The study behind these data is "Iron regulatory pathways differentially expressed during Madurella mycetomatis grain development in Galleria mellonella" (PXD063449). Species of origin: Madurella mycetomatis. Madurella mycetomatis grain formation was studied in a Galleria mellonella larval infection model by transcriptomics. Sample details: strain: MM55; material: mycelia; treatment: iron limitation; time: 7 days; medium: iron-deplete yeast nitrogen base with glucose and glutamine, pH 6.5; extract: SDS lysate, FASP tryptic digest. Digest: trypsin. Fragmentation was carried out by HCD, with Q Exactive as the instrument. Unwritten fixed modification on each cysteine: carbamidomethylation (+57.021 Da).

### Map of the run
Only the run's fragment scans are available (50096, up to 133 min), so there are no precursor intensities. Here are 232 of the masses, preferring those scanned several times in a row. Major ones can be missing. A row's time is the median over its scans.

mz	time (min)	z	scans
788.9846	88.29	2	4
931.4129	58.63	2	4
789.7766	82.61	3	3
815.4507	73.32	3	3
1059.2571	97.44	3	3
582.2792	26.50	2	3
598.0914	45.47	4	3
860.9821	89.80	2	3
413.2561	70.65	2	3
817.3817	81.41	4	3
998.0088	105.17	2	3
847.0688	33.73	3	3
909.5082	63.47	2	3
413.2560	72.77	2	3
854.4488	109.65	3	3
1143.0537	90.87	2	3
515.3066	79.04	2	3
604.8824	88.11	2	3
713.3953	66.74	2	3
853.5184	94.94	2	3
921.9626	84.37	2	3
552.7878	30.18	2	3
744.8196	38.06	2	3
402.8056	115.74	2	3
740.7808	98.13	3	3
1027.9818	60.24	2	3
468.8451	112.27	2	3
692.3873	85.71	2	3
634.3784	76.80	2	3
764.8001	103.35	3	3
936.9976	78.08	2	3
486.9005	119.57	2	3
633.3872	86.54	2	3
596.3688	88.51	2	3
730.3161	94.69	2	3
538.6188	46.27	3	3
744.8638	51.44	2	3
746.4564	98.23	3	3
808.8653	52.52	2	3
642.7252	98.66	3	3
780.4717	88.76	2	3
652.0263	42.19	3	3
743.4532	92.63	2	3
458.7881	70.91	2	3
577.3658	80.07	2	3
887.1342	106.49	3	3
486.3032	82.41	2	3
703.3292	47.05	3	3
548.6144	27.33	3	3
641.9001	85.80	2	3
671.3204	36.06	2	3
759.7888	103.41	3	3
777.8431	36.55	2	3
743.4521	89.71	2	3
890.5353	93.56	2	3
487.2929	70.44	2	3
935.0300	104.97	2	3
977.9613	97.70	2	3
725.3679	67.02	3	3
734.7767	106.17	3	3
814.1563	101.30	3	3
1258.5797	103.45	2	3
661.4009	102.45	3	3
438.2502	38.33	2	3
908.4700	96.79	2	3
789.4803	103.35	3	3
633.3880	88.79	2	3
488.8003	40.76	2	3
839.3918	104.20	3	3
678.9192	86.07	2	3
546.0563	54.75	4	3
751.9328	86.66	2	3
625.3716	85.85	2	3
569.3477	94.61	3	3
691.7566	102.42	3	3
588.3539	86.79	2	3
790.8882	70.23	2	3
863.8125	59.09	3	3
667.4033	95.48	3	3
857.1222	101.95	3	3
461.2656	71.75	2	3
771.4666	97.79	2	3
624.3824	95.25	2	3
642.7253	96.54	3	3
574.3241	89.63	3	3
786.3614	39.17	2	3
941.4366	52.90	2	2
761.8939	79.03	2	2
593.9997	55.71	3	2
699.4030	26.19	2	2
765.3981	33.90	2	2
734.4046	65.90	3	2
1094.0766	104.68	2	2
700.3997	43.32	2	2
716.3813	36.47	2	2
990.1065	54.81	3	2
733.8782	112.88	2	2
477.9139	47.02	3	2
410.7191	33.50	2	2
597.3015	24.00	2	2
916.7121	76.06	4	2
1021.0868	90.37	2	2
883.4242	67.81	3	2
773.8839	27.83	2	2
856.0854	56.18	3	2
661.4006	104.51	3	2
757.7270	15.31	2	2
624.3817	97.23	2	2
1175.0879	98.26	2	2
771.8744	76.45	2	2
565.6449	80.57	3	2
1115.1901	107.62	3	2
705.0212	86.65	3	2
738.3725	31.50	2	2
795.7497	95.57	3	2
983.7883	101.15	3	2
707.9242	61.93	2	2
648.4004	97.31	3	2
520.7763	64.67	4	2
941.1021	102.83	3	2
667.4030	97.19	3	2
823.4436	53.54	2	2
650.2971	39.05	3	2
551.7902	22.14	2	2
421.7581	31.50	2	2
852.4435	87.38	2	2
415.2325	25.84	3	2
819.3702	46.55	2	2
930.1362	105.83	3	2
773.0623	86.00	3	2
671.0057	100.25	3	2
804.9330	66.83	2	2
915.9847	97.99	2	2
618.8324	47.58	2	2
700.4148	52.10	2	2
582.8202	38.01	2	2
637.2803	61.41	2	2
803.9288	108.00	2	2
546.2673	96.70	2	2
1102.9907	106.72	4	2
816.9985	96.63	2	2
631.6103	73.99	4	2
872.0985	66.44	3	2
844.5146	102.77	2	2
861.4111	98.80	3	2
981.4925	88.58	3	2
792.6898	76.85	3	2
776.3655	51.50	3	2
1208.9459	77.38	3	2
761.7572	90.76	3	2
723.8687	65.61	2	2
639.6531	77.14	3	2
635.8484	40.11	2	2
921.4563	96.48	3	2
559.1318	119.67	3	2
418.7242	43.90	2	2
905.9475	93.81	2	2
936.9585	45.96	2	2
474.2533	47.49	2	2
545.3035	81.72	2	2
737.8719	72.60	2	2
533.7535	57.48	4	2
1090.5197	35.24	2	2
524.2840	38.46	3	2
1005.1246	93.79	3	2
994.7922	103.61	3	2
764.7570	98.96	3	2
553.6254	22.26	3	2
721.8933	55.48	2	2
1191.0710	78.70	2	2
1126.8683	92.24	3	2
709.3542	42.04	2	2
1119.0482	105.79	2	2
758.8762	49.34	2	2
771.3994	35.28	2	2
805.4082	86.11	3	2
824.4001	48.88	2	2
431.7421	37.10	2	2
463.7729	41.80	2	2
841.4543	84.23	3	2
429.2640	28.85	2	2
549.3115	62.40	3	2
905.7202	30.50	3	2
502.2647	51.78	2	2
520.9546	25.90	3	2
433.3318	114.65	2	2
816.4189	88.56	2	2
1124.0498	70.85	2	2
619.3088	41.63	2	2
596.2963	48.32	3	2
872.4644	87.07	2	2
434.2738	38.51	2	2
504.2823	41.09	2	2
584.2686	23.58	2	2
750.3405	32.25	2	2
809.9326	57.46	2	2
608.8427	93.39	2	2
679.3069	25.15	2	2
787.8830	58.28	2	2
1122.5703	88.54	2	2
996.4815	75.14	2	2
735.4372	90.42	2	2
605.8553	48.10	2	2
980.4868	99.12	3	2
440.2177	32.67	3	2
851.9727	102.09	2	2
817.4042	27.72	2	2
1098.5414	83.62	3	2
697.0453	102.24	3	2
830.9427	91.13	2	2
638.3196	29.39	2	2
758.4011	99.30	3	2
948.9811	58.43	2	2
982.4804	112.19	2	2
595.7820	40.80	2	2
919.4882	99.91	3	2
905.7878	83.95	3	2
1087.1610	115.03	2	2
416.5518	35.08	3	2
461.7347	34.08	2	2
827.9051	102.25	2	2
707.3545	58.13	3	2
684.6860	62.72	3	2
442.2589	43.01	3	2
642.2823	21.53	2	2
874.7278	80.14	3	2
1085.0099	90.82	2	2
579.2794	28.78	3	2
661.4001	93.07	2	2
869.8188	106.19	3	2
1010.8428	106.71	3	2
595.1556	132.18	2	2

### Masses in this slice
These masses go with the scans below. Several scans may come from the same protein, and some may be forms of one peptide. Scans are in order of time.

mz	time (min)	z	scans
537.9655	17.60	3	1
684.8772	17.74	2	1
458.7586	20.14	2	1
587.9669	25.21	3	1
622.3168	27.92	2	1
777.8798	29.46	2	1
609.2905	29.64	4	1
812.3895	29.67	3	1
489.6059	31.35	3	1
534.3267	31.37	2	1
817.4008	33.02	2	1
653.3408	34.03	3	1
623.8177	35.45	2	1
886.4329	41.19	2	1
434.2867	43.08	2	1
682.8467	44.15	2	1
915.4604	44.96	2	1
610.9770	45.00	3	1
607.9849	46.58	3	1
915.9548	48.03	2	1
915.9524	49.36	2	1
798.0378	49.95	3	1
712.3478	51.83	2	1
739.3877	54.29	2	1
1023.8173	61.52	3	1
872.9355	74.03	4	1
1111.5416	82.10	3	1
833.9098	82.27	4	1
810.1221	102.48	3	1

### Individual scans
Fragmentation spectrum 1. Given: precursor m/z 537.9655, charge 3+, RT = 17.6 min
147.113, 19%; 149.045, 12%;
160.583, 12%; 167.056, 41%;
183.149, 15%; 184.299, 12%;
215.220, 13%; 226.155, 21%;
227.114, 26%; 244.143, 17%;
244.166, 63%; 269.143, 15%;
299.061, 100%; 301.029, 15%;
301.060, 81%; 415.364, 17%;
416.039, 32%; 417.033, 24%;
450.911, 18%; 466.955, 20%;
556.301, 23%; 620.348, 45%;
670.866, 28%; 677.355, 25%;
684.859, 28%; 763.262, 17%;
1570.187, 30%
Best candidate: SRVESGRPLEKEPK - 0.90
From: Cell division control protein 3 (MMYC01_203682, A0A175W7B2)
Ions assigned: y2 (244.17), b11++ (620.35), b12++ (684.86), b2-NH3 (227.11), b10++ (556.30), y2-H2O (226.16), y1 (147.11), b2 (244.14)

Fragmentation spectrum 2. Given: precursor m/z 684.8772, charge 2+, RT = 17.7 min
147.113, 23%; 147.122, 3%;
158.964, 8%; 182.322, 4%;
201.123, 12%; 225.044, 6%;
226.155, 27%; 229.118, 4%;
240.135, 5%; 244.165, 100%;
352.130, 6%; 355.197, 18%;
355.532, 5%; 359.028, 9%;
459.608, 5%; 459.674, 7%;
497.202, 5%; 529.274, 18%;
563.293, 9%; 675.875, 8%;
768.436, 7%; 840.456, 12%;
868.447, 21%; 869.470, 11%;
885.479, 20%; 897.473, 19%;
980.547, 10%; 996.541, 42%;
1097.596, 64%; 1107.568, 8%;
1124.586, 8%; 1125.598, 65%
Compared with scan 1, the neutral mass is about 243.13 Da lighter. Shared peaks include that scan's y1 and y2. Moved by the same mass, divided by the ion's charge: that scan's b12++ to 563.29 (b10++ here).
Best candidate: VESGRPLEKEPK - 0.99
From: Cell division control protein 3 (MMYC01_203682, A0A175W7B2)
Ions assigned: y2 (244.17), b10 (1125.60), a10 (1097.60), b9 (996.54), y2-H2O (226.16), y1 (147.11), b8 (868.45), y3-H2O (355.20), b5 (529.27), a8 (840.46), a2 (201.12), b10++ (563.29), b10-H2O (1107.57), precursor-H2O++ (675.88), b2 (229.12)

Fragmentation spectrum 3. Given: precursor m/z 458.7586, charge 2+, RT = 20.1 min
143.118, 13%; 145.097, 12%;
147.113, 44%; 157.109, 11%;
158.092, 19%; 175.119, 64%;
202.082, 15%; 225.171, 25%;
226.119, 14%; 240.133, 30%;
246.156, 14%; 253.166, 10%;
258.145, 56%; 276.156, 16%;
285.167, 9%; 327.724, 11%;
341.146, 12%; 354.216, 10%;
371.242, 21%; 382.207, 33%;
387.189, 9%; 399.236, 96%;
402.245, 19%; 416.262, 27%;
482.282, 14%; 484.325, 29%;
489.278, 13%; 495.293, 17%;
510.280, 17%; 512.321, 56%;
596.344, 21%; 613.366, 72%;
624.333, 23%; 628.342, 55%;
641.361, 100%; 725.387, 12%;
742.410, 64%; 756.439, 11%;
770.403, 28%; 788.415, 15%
Best candidate: RLELEEK - 0.95
From: Cell division control protein 3 (MMYC01_203682, A0A175W7B2)
Ions assigned: b5 (641.36), b3 (399.24), a5 (613.37), a6 (742.41), b4 (512.32), y2-H2O (258.15), y1 (147.11), b3-NH3 (382.21), a4 (484.33), b6 (770.40), b5-NH3 (624.33), a3 (371.24), b4-NH3 (495.29), y2 (276.16), b2-NH3 (253.17), y3-H2O (387.19)

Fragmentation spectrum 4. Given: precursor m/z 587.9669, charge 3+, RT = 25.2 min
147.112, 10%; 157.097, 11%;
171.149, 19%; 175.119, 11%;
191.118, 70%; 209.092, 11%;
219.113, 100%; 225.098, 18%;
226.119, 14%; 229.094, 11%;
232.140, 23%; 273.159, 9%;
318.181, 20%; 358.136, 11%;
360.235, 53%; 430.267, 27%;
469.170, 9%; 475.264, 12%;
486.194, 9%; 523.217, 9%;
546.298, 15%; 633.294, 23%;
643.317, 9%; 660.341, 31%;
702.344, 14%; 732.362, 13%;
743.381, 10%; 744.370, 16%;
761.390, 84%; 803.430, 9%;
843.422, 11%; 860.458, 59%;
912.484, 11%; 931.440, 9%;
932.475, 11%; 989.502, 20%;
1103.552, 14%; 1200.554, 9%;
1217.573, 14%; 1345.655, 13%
Best candidate: FAVVGANNEVTNADGRK - 0.99
From: Cell division control protein 3 (MMYC01_203682, A0A175W7B2)
Ions assigned: b2 (219.11), y7 (761.39), a2 (191.12), y8 (860.46), y3 (360.24), y6 (660.34), b3 (318.18), y9 (989.50), y7-NH3 (744.37), y5 (546.30), y11 (1217.57), y10 (1103.55), y13 (1345.66), y4 (475.26), VG internal (157.10), NNE internal (358.14), NN internal (229.09), y8-NH3 (843.42), y7-H2O (743.38), y1 (147.11), y6-NH3 (643.32), y11-NH3 (1200.55)

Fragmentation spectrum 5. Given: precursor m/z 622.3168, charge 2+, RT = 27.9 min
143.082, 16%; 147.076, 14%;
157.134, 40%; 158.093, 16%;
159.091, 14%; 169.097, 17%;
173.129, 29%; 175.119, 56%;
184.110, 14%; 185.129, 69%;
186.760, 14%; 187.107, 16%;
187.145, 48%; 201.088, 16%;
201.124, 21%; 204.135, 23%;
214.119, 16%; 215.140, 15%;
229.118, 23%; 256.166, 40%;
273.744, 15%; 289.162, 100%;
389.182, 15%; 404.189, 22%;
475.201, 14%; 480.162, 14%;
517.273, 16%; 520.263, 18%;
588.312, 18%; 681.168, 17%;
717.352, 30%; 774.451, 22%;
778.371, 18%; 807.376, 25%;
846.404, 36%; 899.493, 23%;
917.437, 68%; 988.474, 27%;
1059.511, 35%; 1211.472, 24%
Best candidate: IAAAAEEAIDGGR - 0.99
From: Monopolin complex subunit pcs1 (MMYC01_200110, A0A150ATH8)
Ions assigned: y3 (289.16), b2 (185.13), y9 (917.44), y1 (175.12), b3 (256.17), a2 (157.13), y8 (846.40), y11 (1059.51), y7 (717.35), y10 (988.47), ID internal (229.12), y4 (404.19), ID-CO internal (201.12), y6 (588.31), AA internal (143.08), AE internal (201.09), AAA internal (214.12), y5 (517.27), y1-NH3 (158.09)

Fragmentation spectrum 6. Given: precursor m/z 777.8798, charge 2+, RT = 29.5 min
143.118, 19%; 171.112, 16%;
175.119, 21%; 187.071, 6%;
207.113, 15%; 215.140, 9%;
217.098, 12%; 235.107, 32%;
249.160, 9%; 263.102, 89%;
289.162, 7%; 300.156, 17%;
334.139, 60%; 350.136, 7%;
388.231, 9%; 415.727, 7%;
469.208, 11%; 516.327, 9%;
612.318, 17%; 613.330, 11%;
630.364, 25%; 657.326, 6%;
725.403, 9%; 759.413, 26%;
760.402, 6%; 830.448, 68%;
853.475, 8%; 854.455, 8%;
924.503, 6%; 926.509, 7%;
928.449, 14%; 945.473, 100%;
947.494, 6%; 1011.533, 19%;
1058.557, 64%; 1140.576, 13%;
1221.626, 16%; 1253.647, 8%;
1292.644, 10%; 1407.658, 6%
Best candidate: FDAYLDAENKVNR - 0.99
From: Cell division control protein 3 (MMYC01_203682, A0A175W7B2)
Ions assigned: y8 (945.47), b2 (263.10), y7 (830.45), y9 (1058.56), b3 (334.14), a2 (235.11), y6 (759.41), y5 (630.36), y1 (175.12), LDA internal (300.16), y10 (1221.63), y8-NH3 (928.45), y5-NH3 (613.33), y11 (1292.64), y3 (388.23), y4 (516.33), DAY internal (350.14), y2 (289.16), y7++ (415.73), DA internal (187.07), y12 (1407.66)

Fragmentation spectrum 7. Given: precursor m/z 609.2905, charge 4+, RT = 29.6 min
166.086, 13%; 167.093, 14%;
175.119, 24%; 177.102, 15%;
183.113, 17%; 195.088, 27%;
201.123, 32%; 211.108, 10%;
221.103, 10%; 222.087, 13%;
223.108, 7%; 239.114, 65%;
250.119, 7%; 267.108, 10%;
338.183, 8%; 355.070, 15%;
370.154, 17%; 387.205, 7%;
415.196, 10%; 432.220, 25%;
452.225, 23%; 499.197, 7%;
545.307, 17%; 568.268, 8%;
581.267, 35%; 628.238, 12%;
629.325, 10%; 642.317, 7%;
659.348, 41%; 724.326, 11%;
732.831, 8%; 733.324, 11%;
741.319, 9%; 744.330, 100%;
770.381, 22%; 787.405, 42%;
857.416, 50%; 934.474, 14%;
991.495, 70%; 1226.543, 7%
Best candidate: THMEELKEHTNNILYENYR - 0.99
From: Cell division control protein 3 (MMYC01_203682, A0A175W7B2)
Ions assigned: y5 (744.33), b2 (239.11), y6 (857.42), y4 (581.27), y1 (175.12), y3 (452.23), b3 (370.15), b5 (628.24), EH internal (267.11), b2-H2O (221.10), b6 (741.32), b12++ (732.83), y2 (338.18), b9++ (568.27), b4 (499.20)

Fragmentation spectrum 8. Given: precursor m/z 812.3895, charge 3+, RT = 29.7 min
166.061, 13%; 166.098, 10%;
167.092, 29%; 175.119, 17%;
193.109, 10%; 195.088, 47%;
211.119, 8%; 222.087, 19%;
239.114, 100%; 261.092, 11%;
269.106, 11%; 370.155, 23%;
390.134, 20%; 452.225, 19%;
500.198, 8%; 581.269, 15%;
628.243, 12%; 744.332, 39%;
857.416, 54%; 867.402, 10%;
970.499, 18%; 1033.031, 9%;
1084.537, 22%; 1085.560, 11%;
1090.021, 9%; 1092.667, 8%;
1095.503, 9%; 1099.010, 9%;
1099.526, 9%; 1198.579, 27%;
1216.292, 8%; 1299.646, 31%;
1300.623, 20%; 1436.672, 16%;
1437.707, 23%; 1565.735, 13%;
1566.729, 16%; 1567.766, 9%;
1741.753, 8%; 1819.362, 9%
Best candidate: THMEELKEHTNNILYENYR as its M+1 isotope - 0.99
From: Cell division control protein 3 (MMYC01_203682, A0A175W7B2)
Ions assigned: b2 (239.11), y6 (857.42), y5 (744.33), y10 (1299.65), y9 (1198.58), b3 (370.16), y8 (1084.54), MEE internal (390.13), y3 (452.23), y7 (970.50), y1 (175.12), y12 13C (1566.73), y4 (581.27), y12 (1565.74), b5 (628.24), ME internal (261.09), HM internal (269.11), y17-NH3++ (1090.02), a2 (211.12)

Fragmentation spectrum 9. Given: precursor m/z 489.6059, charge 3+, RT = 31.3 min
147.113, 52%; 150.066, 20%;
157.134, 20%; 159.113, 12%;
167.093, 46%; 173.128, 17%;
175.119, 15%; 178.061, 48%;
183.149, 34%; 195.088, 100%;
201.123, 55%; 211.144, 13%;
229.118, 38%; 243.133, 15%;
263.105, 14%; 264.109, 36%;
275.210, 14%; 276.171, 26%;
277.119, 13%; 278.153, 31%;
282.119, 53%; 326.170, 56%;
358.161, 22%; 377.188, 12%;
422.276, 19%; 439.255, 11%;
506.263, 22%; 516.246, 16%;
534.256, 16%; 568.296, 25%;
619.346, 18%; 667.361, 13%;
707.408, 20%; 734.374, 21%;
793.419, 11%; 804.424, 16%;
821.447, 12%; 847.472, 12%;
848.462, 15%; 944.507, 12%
Best candidate: GHSLKPLDIEVMK - 0.99
From: Cell division control protein 3 (MMYC01_203682, A0A175W7B2)
Ions assigned: b2 (195.09), PLD internal (326.17), SL internal (201.12), b3 (282.12), y1 (147.11), a2 (167.09), LD internal (229.12), b3-H2O (264.11), PL-CO internal (183.15), y2 (278.15), PLDIE internal (568.30), y4 (506.26), DIE internal (358.16), y6 (734.37), y5 (619.35), SL-CO internal (173.13), IE internal (243.13), b8 (848.46), PL internal (211.14), PLDIEV internal (667.36), y8 (944.51), b4-H2O (377.19), PLDI internal (439.26)

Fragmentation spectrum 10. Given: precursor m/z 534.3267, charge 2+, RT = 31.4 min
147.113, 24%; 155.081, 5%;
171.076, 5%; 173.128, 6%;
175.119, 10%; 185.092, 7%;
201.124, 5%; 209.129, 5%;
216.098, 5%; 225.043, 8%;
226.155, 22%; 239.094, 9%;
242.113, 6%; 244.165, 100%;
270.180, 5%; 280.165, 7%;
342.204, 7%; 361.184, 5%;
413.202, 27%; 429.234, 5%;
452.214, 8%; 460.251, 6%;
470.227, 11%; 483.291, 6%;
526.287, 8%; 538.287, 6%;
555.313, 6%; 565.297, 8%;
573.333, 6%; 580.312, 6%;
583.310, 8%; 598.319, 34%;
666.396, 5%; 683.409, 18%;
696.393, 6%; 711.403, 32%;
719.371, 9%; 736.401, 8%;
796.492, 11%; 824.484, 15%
Best candidate: KGPSLDIIPK - 0.99
From: Cell division control protein 3 (MMYC01_203682, A0A175W7B2)
Ions assigned: y2 (244.17), b6 (598.32), b7 (711.40), PSLD internal (413.20), y1 (147.11), y2-H2O (226.16), a7 (683.41), b8 (824.48), a8 (796.49), PSLDI internal (526.29), LDI internal (342.20), PS internal (185.09), b5 (483.29), GPS internal (242.11), b6-H2O (580.31), SL-CO internal (173.13), GP internal (155.08), SL internal (201.12), SLDI internal (429.23)

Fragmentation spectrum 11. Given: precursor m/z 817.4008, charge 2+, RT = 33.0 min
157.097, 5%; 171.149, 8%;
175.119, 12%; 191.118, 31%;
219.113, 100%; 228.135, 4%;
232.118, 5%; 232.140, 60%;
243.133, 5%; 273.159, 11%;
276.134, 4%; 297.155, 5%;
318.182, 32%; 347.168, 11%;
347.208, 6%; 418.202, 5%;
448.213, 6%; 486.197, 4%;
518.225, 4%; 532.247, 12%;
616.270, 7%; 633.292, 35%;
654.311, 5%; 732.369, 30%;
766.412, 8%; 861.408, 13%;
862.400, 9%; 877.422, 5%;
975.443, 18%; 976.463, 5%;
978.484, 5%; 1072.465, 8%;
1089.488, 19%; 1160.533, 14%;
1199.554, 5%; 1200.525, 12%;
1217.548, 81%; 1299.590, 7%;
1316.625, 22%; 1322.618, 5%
Compared with scan 4, this peptide measures about 128.09 Da lighter. The peaks in common include scan 4's b2 and b3. Shifted by that mass: scan 4's y3 to 232.14 (y2 here), y4 to 347.17 (y3 here), y5 to 418.20 (y4 here), y6 to 532.25 (y5 here), y7 to 633.29 (y6 here).
Best candidate: FAVVGANNEVTNADGR - 0.99
From: Cell division control protein 3 (MMYC01_203682, A0A175W7B2)
Ions assigned: b2 (219.11), y12 (1217.55), y2 (232.14), y6 (633.29), b3 (318.18), a2 (191.12), y7 (732.37), y13 (1316.63), y10 (1089.49), y9 (975.44), y11 (1160.53), y8 (861.41), y12-NH3 (1200.53), y5 (532.25), y1 (175.12), y3 (347.17), y10-NH3 (1072.47), y6-NH3 (616.27), y13-NH3 (1299.59), VG internal (157.10), b12-NH3 (1199.55), y4 (418.20), VGA internal (228.14)

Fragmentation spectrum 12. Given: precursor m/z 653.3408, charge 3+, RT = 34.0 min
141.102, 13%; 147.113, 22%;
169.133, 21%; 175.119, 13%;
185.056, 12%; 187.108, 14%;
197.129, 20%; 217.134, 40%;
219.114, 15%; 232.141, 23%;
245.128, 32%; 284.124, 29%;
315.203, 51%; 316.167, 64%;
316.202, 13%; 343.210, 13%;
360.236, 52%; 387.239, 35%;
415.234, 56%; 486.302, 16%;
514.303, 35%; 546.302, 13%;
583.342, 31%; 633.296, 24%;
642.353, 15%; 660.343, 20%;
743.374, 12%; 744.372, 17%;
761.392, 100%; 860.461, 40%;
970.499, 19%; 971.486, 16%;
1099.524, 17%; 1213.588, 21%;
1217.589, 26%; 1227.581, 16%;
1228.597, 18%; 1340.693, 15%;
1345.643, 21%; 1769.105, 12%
Against scan 4, this peptide measures about 196.12 Da heavier. Recurring here: that scan's y1, y3, y5, y6, y7, y8, y11 and y13. Shifted by that mass: that scan's b2 to 415.23 (b4 here), b3 to 514.30 (b5 here).
Best candidate: VPFAVVGANNEVTNADGRK - 0.99
From: Cell division control protein 3 (MMYC01_203682, A0A175W7B2)
Ions assigned: y7 (761.39), PFA internal (316.17), b4 (415.23), y3 (360.24), y8 (860.46), PF-CO internal (217.13), a4 (387.24), b5 (514.30), PF internal (245.13), y11 (1217.59), y1 (147.11), a2 (169.13), y13 (1345.64), y6 (660.34), b2 (197.13), y7-NH3 (744.37), y9-H2O (971.49), FA internal (219.11), y5 (546.30), a3 (316.20), y3-NH3 (343.21), y7-H2O (743.37)

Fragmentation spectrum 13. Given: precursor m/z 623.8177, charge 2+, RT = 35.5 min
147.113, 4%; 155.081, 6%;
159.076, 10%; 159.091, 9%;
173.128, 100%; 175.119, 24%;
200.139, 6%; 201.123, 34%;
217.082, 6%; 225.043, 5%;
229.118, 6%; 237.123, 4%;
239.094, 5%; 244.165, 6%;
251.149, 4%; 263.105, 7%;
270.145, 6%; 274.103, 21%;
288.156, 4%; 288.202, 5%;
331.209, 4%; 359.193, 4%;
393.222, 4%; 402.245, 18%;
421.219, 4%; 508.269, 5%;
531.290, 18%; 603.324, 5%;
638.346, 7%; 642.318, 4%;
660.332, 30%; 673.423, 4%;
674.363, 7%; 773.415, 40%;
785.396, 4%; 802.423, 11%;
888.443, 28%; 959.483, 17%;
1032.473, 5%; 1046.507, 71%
Best candidate: SISADIEEAGVR - 0.99
From: Cell division control protein 3 (MMYC01_203682, A0A175W7B2)
Ions assigned: a2 (173.13), y10 (1046.51), y7 (773.42), b2 (201.12), y6 (660.33), y8 (888.44), y1 (175.12), SAD internal (274.10), y5 (531.29), y4 (402.25), y9 (959.48), SA internal (159.08), b3-H2O (270.15), DI internal (229.12), y6-H2O (642.32), y3 (331.21), b3 (288.16), b4 (359.19)

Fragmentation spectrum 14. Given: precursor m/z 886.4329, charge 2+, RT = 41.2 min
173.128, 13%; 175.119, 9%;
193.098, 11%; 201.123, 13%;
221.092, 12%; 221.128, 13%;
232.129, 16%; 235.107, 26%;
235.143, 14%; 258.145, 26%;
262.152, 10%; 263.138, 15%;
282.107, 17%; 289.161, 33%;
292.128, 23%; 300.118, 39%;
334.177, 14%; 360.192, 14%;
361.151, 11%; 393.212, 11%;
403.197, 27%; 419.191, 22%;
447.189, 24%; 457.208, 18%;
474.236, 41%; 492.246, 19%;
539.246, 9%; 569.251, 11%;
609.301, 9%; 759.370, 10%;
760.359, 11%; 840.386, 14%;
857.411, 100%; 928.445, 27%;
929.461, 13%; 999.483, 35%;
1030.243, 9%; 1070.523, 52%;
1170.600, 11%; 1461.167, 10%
Best candidate: GVPSDFVAAAPPATSDNR - 0.90
From: Cell division control protein 3 (MMYC01_203682, A0A175W7B2)
Ions assigned: y8 (857.41), y11 (1070.52), PSD internal (300.12), y10 (999.48), y2 (289.16), y9 (928.45), PSDF internal (447.19), PSD-H2O internal (282.11), y8-NH3 (840.39), y7 (760.36), y1 (175.12)

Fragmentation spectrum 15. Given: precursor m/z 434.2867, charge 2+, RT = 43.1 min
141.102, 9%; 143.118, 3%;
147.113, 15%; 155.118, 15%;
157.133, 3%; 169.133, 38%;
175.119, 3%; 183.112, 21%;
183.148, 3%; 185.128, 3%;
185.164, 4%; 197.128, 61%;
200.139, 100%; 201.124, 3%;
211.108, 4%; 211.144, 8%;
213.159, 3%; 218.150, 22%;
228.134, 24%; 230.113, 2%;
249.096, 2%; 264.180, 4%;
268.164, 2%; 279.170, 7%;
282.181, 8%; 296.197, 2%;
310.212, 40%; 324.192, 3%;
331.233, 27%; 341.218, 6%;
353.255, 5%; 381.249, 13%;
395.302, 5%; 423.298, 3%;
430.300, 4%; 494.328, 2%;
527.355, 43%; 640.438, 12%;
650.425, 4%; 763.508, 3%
Best candidate: NLIPVIAK - 0.99
From: Cell division control protein 3 (MMYC01_203682, A0A175W7B2)
Ions assigned: a2 (200.14), PV internal (197.13), y5 (527.36), IPV internal (310.21), PV-CO internal (169.13), y3 (331.23), b2 (228.13), y2 (218.15), y1 (147.11), PVIA internal (381.25), y6 (640.44), IP internal (211.14), b3 (341.22), y4 (430.30), y5++ (264.18), b2-NH3 (211.11), b6 (650.43), VI-CO internal (185.16), IP-CO internal (183.15), IA-CO internal (157.13), y2-NH3 (201.12), b3-NH3 (324.19), LIPV internal (423.30), IA internal (185.13), VI internal (213.16)

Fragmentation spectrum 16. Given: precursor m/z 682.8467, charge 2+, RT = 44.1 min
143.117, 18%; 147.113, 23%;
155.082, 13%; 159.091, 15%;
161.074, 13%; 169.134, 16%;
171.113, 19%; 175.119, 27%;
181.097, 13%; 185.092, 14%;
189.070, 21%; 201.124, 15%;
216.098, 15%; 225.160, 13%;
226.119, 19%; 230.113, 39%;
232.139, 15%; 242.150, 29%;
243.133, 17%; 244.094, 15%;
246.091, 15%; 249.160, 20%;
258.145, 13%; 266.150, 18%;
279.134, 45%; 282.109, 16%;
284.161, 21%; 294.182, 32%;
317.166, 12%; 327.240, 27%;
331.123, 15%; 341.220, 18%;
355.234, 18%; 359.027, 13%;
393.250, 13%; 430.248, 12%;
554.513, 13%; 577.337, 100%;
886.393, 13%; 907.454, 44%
Best candidate: IGMGVSQDPSVFK - 0.99
From: Cell division control protein 3 (MMYC01_203682, A0A175W7B2)
Ions assigned: y5 (577.34), y8 (907.45), y2 (294.18), y1 (147.11), PSV internal (284.16), b2 (171.11), PSV-H2O internal (266.15), a2 (143.12), SQD internal (331.12), GMG internal (246.09), y3 (393.25)

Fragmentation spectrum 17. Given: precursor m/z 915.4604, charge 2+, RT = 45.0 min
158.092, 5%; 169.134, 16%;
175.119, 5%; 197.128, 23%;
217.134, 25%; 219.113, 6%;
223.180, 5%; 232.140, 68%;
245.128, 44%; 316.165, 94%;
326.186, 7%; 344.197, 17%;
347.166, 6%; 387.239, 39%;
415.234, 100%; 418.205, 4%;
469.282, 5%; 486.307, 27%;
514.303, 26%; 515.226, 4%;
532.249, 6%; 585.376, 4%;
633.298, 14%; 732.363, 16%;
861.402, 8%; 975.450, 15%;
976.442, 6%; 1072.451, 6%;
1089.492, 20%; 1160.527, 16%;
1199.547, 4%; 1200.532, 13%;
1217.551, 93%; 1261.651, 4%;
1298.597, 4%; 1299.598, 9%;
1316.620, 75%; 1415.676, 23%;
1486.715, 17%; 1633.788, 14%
Relative to scan 12, this peptide measures about 128.09 Da lighter. The peaks in common include scan 12's b2, b4 and b5. Shifted by that mass: scan 12's y3 to 232.14 (y2 here), y5 to 418.21 (y4 here), y6 to 532.25 (y5 here), y7 to 633.30 (y6 here), y8 to 732.36 (y7 here).
Best candidate: VPFAVVGANNEVTNADGR - 0.99
From: Cell division control protein 3 (MMYC01_203682, A0A175W7B2)
Ions assigned: b4 (415.23), PFA internal (316.17), y12 (1217.55), y13 (1316.62), y2 (232.14), PF internal (245.13), a4 (387.24), a5 (486.31), b5 (514.30), PF-CO internal (217.13), b2 (197.13), y14 (1415.68), y10 (1089.49), y15 (1486.72), b3 (344.20), y11 (1160.53), a2 (169.13), y7 (732.36), y9 (975.45), y6 (633.30), y16 (1633.79), y12-NH3 (1200.53), y13-NH3 (1299.60), y8 (861.40), b3-H2O (326.19), FA internal (219.11), y5 (532.25), y3 (347.17), y1-NH3 (158.09), y1 (175.12), y4 (418.21), y13-H2O (1298.60), y12-H2O (1199.55)

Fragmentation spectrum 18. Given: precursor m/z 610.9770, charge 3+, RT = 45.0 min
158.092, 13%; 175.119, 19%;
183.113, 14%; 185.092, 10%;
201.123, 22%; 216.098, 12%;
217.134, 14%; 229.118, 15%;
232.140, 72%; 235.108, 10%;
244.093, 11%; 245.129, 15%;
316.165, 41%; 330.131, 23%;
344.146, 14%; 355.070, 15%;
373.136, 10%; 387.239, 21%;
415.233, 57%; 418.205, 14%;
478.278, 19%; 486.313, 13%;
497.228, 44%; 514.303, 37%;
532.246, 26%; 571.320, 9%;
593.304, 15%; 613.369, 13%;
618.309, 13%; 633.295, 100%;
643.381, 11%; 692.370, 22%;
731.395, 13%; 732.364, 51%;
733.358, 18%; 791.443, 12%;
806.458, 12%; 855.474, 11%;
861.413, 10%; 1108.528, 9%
Best candidate: VPFAVVGANNEVTNADGR as its M+1 isotope - 0.99
From: Cell division control protein 3 (MMYC01_203682, A0A175W7B2)
Ions assigned: y6 (633.30), y2 (232.14), b4 (415.23), y7 (732.36), PFA internal (316.17), b5 (514.30), y5 (532.25), VT internal (201.12), a4 (387.24), y1 (175.12), EV internal (229.12), PF internal (245.13), VT-H2O internal (183.11), PF-CO internal (217.13), y4 (418.21), y1-NH3 (158.09), b6 (613.37), TN internal (216.10), NE internal (244.09), b9 (855.47), y8 (861.41), PFAVVG internal (571.32)

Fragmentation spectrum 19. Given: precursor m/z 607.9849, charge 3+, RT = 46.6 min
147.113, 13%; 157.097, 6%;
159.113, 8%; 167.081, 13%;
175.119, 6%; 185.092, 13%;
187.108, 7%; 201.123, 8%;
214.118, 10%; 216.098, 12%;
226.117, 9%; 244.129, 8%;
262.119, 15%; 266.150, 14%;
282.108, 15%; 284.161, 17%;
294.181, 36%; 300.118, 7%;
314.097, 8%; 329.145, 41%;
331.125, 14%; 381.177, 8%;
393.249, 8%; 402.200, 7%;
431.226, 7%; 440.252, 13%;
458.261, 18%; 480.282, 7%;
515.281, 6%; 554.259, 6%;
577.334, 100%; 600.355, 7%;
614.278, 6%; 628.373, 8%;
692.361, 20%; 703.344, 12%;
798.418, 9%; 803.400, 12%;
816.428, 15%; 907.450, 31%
Relative to scan 16, the neutral mass is about 457.25 Da heavier. Shared peaks include scan 16's y1, y2, y3, y5 and y8.
Best candidate: TDKLIGMGVSQDPSVFK - 0.99
From: Cell division control protein 3 (MMYC01_203682, A0A175W7B2)
Ions assigned: y5 (577.33), y2 (294.18), y8 (907.45), y6 (692.36), b4 (458.26), PSV internal (284.16), b8 (816.43), DPS-H2O internal (282.11), SQD internal (331.13), PSV-H2O internal (266.15), y1 (147.11), PS internal (185.09), PS-H2O internal (167.08), b4-H2O (440.25), y7-NH3 (803.40), SQ internal (216.10), b8-H2O (798.42), y3 (393.25), VS-CO internal (159.11), DK internal (244.13), y4 (480.28), PSVF internal (431.23), VS internal (187.11), y7-NH3++ (402.20), DPS internal (300.12), GV internal (157.10)

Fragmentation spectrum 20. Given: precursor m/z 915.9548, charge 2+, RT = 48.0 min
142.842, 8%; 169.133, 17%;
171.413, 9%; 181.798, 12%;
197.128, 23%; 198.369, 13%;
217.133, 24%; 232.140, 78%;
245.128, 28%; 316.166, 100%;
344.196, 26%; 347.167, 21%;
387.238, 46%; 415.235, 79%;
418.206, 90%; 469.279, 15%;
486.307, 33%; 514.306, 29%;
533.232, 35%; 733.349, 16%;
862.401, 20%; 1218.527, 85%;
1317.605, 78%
Compared with scan 17, this peptide measures about 0.99 Da heavier. Shared peaks include that scan's b2, b3, b4, b5, y2, y3 and y4. Moved by the same mass: scan 17's y5 to 533.23, y7 to 733.35, y8 to 862.40, y12 to 1218.53, y13 to 1317.61.
Best candidate: VPFAVVGANNEVTN(+0.98)ADGR - 0.99
From: Cell division control protein 3 (MMYC01_203682, A0A175W7B2)
Ions assigned: PFA internal (316.17), y4 (418.21), y12 (1218.53), b4 (415.24), y13 (1317.61), y2 (232.14), a4 (387.24), y5 (533.23), a5 (486.31), b5 (514.31), PF internal (245.13), b3 (344.20), PF-CO internal (217.13), b2 (197.13), y3 (347.17), y8 (862.40), a2 (169.13), y7 (733.35)

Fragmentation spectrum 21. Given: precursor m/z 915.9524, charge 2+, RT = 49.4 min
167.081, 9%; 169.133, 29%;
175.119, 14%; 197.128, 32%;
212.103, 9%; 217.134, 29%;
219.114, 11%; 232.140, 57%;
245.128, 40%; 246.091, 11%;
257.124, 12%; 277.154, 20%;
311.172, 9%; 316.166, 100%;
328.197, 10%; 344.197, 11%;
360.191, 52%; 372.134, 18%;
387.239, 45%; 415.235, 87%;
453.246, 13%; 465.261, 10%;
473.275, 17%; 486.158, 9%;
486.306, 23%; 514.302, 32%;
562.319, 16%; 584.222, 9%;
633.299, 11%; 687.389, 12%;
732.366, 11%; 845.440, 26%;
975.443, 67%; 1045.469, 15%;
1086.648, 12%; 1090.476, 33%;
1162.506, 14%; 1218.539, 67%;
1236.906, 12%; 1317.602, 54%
The same precursor as scan 20. A modification may sit on another residue here, which would move the fragments between the two sites. Recurring here: scan 20's b2, b3, b4, b5, y2, y12 and y13.
Best candidate: VPFAVVGAN(+0.98)NEVTNADGR - 0.98
From: Cell division control protein 3 (MMYC01_203682, A0A175W7B2)
Ions assigned: PFA internal (316.17), b4 (415.24), y9 (975.44), y12 (1218.54), y2 (232.14), y13 (1317.60), a4 (387.24), PF internal (245.13), y10 (1090.48), b5 (514.30), b2 (197.13), a2 (169.13), PF-CO internal (217.13), a5 (486.31), y1 (175.12), b3 (344.20), y6 (633.30), y7 (732.37), FA internal (219.11)

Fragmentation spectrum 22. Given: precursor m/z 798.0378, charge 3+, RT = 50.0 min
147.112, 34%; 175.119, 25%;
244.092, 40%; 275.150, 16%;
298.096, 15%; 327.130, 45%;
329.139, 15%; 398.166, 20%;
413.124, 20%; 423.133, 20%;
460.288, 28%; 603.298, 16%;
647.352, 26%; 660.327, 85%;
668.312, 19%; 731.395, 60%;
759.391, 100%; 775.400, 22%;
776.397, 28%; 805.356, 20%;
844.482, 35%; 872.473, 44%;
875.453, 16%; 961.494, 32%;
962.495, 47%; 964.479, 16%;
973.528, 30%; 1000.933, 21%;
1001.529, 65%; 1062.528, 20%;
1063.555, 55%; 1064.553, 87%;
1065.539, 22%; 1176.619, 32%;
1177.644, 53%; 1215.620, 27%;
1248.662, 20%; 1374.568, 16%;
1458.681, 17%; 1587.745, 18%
Best candidate: RYPWGVIEVDNEEHCDFVK - 0.99
From: Cell division control protein 3 (MMYC01_203682, A0A175W7B2)
Ions assigned: b6 (759.39), b5 (660.33), b8 (1001.53), a6 (731.40), b7 (872.47), a7 (844.48), y1 (147.11), a8 (973.53), b10 (1215.62), HCD internal (413.12), CDF internal (423.13), y6 (805.36), y5 (668.31), b13 (1587.75), b12 (1458.68), b4 (603.30), y11-NH3 (1374.57)

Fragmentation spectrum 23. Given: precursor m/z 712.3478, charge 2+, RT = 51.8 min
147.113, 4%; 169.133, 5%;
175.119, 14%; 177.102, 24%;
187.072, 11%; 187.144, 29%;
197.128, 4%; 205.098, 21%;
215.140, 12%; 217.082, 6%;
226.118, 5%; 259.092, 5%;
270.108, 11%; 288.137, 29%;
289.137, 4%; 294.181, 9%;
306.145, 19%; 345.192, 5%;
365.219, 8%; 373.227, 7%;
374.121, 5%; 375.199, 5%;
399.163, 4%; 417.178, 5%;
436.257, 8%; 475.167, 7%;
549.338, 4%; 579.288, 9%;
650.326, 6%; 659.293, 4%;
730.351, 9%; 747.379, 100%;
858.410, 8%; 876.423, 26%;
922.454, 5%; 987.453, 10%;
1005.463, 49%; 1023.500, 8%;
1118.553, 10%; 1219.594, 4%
Best candidate: ADTLTDEEIAAFK - 0.90
From: Cell division control protein 3 (MMYC01_203682, A0A175W7B2)
Ions assigned: b3-H2O (270.11), b2 (187.07), y2 (294.18), y3 (365.22), y9 (1023.50), y4 (436.26), y8 (922.45), y1 (147.11), y5 (549.34)

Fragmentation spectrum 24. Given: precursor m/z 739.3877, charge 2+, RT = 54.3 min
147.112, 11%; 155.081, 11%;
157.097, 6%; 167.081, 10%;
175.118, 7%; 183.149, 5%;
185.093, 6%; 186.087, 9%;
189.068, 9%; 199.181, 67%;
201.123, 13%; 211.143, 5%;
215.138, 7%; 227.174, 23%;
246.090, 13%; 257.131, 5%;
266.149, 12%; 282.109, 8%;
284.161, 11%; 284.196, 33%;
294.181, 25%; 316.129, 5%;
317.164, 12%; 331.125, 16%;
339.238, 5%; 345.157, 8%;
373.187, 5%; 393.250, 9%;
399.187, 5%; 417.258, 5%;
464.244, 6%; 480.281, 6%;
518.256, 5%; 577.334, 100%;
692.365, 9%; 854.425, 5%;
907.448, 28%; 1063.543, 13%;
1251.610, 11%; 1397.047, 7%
Relative to scan 16, the neutral mass is about 113.08 Da heavier. Shared peaks include scan 16's y1, y2, y3, y5 and y8. Shifted by that mass: scan 16's b2 to 284.20 (b3 here).
Best candidate: LIGMGVSQDPSVFK - 0.99
From: Cell division control protein 3 (MMYC01_203682, A0A175W7B2)
Ions assigned: y5 (577.33), a2 (199.18), b3 (284.20), y8 (907.45), y2 (294.18), b2 (227.17), SQD internal (331.13), y10 (1063.54), GMG internal (246.09), PSV-H2O internal (266.15), y1 (147.11), PSV internal (284.16), y12 (1251.61), PS-H2O internal (167.08), y6 (692.37), y3 (393.25), GM internal (189.07), GMGV internal (345.16), y4 (480.28), PS internal (185.09), GV internal (157.10), DPSV internal (399.19)

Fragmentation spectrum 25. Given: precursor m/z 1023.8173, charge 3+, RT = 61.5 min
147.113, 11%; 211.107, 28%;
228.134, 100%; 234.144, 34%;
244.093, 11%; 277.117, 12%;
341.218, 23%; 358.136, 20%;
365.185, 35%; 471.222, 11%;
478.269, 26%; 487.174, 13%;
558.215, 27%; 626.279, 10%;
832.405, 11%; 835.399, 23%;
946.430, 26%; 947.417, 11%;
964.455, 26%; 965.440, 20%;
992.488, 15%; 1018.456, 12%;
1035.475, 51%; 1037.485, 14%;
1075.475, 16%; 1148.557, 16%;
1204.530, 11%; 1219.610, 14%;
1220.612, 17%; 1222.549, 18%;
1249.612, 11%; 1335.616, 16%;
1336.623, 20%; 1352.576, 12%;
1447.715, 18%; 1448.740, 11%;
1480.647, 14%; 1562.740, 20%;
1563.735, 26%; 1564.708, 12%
Best candidate: VQIFEGPRYELDDEETIAENNEIMSK - 0.99
From: Cell division control protein 3 (MMYC01_203682, A0A175W7B2)
Ions assigned: b2 (228.13), y9 (1035.48), y3 (365.19), y2 (234.14), b2-NH3 (211.11), y8-H2O (946.43), y4 (478.27), b13 13C (1563.74), y7 (835.40), b3 (341.22), b13 (1562.74), ENN internal (358.14), b12 (1447.72), b10 13C (1220.61), y10 (1148.56), b10 (1219.61), ENNE internal (487.17), FE internal (277.12), y9-NH3 (1018.46), y11 (1249.61), y8-NH3 (947.42), EN internal (244.09), y1 (147.11), NNEI internal (471.22)

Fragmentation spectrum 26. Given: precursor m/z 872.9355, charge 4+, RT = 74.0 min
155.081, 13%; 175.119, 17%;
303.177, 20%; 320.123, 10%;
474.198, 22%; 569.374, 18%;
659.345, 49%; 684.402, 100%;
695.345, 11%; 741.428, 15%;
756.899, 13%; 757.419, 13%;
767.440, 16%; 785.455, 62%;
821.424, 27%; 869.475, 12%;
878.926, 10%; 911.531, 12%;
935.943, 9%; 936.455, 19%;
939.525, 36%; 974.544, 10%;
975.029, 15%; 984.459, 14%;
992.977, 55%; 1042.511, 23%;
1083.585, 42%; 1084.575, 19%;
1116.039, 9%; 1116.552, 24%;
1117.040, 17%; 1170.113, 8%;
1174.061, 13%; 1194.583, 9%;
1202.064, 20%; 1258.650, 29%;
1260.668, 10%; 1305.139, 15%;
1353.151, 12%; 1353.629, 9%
Best candidate: RLTVVDTPGFGDFVNNDESWRPIVDNIEQR - 0.99
From: Cell division control protein 3 (MMYC01_203682, A0A175W7B2)
Ions assigned: b6 (684.40), b7 (785.46), y16++ (992.98), y5 (659.35), y9 (1083.59), b9 (939.53), b12 (1258.65), y13++ (821.42), y17++ (1042.51), PGFGD internal (474.20), y2 (303.18), y20++ (1202.06), b5 (569.37), y1 (175.12), b7-H2O (767.44), y16-NH3++ (984.46), y12++ (756.90), PG internal (155.08), a9 (911.53), y17+++ (695.35), FGD internal (320.12), y14++ (878.93), y18++ (1116.04), y15++ (935.94), b21-H2O++ (1194.58)

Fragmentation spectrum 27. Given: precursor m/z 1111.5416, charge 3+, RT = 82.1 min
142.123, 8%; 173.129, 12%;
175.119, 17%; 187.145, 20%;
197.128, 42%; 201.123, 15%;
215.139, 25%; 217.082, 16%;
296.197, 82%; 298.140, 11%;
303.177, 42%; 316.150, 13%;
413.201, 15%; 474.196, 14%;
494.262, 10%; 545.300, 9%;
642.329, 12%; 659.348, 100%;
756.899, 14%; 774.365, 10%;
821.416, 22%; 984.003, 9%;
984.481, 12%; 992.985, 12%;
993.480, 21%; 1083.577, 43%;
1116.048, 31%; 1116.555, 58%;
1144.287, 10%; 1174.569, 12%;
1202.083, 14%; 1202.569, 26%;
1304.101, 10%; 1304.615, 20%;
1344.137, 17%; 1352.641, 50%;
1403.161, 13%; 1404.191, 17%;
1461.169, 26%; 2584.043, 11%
Compared with scan 26, this peptide measures about 156.11 Da lighter. Shared peaks include that scan's y2, y5, y9, y12++, y13++, y16++, y18++ and y20++.
Best candidate: LTVVDTPGFGDFVNNDESWRPIVDNIEQR - 0.99
From: Cell division control protein 3 (MMYC01_203682, A0A175W7B2)
Ions assigned: y5 (659.35), b3-H2O (296.20), y18++ 13C (1116.56), y23++ (1352.64), y9 (1083.58), b2-H2O (197.13), y2 (303.18), y18++ (1116.05), b2 (215.14), y13++ (821.42), y16++ 13C (993.48), a2 (187.15), y1 (175.12), y23-NH3++ (1344.14), DT internal (217.08), TV internal (201.12), VDTP internal (413.20), y20++ (1202.08), y12++ (756.90), PGFGD internal (474.20), y24++ (1403.16), VDT internal (316.15), y16++ (992.99), y5-NH3 (642.33), TV-CO internal (173.13), VDT-H2O internal (298.14), y22++ (1304.10), y6 (774.37), y4 (545.30)

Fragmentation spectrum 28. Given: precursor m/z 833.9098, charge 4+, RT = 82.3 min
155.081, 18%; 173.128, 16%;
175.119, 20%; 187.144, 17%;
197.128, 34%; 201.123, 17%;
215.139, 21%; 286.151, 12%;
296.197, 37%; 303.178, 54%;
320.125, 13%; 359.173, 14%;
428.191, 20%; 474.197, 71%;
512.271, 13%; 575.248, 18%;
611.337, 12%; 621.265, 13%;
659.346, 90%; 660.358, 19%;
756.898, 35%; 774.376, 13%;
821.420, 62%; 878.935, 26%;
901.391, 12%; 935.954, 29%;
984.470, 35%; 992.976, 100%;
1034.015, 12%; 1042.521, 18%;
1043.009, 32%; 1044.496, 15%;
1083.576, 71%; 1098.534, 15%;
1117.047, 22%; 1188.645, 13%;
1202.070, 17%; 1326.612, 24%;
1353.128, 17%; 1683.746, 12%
Same neutral mass as scan 27, in a different charge state and at about the same time. The peaks in common include scan 27's y2, y5, y6, y9, y12++, y13++, y16++ and y20++.
Best candidate: LTVVDTPGFGDFVNNDESWRPIVDNIEQR - 0.90
From: Cell division control protein 3 (MMYC01_203682, A0A175W7B2)
Ions assigned: y16++ (992.98), y5 (659.35), y9 (1083.58), PGFGD internal (474.20), y13++ (821.42), y2 (303.18), b3-H2O (296.20), y16-NH3++ (984.47), y12++ (756.90), b2-H2O (197.13), y15++ (935.95), y14++ (878.94), b2 (215.14), y1 (175.12), PG internal (155.08), y20++ (1202.07), a2 (187.14), TV internal (201.12), TV-CO internal (173.13), PGFG internal (359.17), y6 (774.38), FGD internal (320.13), PGFGDF internal (621.27), y2-NH3 (286.15), b6-H2O (611.34)

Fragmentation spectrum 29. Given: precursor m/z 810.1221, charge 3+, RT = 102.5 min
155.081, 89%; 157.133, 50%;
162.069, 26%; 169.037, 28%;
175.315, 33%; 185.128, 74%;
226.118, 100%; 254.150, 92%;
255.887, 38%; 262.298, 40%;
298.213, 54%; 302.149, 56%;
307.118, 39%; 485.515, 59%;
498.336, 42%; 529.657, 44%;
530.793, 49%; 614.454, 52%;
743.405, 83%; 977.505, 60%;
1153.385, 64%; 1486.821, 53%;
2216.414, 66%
Best candidate: ALIAVLPGFLVDEISFPQTQAAK - 0.60; other - 0.40
From: Monopolin complex subunit pcs1 (MMYC01_200110, A0A150ATH8), if the peptide is right
Ions assigned: y7 (743.41), b2 (185.13), y9 (977.51), PGF internal (302.15), b3 (298.21), a2 (157.13)

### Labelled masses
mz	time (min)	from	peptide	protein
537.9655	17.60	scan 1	SRVESGRPLEKEPK	Cell division control protein 3 (A0A175W7B2)
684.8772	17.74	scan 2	VESGRPLEKEPK	Cell division control protein 3 (A0A175W7B2)
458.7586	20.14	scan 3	RLELEEK	Cell division control protein 3 (A0A175W7B2)
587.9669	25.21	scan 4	FAVVGANNEVTNADGRK	Cell division control protein 3 (A0A175W7B2)
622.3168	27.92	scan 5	IAAAAEEAIDGGR	Monopolin complex subunit pcs1 (A0A150ATH8)
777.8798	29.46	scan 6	FDAYLDAENKVNR	Cell division control protein 3 (A0A175W7B2)
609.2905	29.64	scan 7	THMEELKEHTNNILYENYR	Cell division control protein 3 (A0A175W7B2)
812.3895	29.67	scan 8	THMEELKEHTNNILYENYR as its M+1 isotope	Cell division control protein 3 (A0A175W7B2)
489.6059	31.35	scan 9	GHSLKPLDIEVMK	Cell division control protein 3 (A0A175W7B2)
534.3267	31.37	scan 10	KGPSLDIIPK	Cell division control protein 3 (A0A175W7B2)
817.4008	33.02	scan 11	FAVVGANNEVTNADGR	Cell division control protein 3 (A0A175W7B2)
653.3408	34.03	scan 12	VPFAVVGANNEVTNADGRK	Cell division control protein 3 (A0A175W7B2)
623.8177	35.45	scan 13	SISADIEEAGVR	Cell division control protein 3 (A0A175W7B2)
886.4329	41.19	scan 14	GVPSDFVAAAPPATSDNR	Cell division control protein 3 (A0A175W7B2)
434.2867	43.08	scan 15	NLIPVIAK	Cell division control protein 3 (A0A175W7B2)
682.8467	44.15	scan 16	IGMGVSQDPSVFK	Cell division control protein 3 (A0A175W7B2)
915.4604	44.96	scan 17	VPFAVVGANNEVTNADGR	Cell division control protein 3 (A0A175W7B2)
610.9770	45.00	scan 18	VPFAVVGANNEVTNADGR as its M+1 isotope	Cell division control protein 3 (A0A175W7B2)
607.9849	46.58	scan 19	TDKLIGMGVSQDPSVFK	Cell division control protein 3 (A0A175W7B2)
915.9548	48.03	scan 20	VPFAVVGANNEVTN(+0.98)ADGR	Cell division control protein 3 (A0A175W7B2)
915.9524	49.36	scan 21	VPFAVVGAN(+0.98)NEVTNADGR	Cell division control protein 3 (A0A175W7B2)
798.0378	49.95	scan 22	RYPWGVIEVDNEEHCDFVK	Cell division control protein 3 (A0A175W7B2)
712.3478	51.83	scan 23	ADTLTDEEIAAFK	Cell division control protein 3 (A0A175W7B2)
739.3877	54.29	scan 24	LIGMGVSQDPSVFK	Cell division control protein 3 (A0A175W7B2)
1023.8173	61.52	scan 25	VQIFEGPRYELDDEETIAENNEIMSK	Cell division control protein 3 (A0A175W7B2)
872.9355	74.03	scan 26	RLTVVDTPGFGDFVNNDESWRPIVDNIEQR	Cell division control protein 3 (A0A175W7B2)
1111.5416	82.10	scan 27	LTVVDTPGFGDFVNNDESWRPIVDNIEQR	Cell division control protein 3 (A0A175W7B2)
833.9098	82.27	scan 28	LTVVDTPGFGDFVNNDESWRPIVDNIEQR	Cell division control protein 3 (A0A175W7B2)
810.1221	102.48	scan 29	ALIAVLPGFLVDEISFPQTQAAK (uncertain)	Monopolin complex subunit pcs1 (A0A150ATH8), if the peptide is right

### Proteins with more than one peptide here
- Scans 1, 2, 3, 4, 6, 7, 8, 9, 10, 11, 12, 13, 14, 15, 16, 17, 18, 19, 20, 21, 22, 23, 24, 25, 26, 27 and 28: 22 peptides of Cell division control protein 3 (MMYC01_203682, A0A175W7B2). These scans cover residues 144-161, 223-232, 238-249, 251-293, 312-324, 331-351, 363-407, 412-430, 438-473, 536-542 and 544-557 of its 564 residues.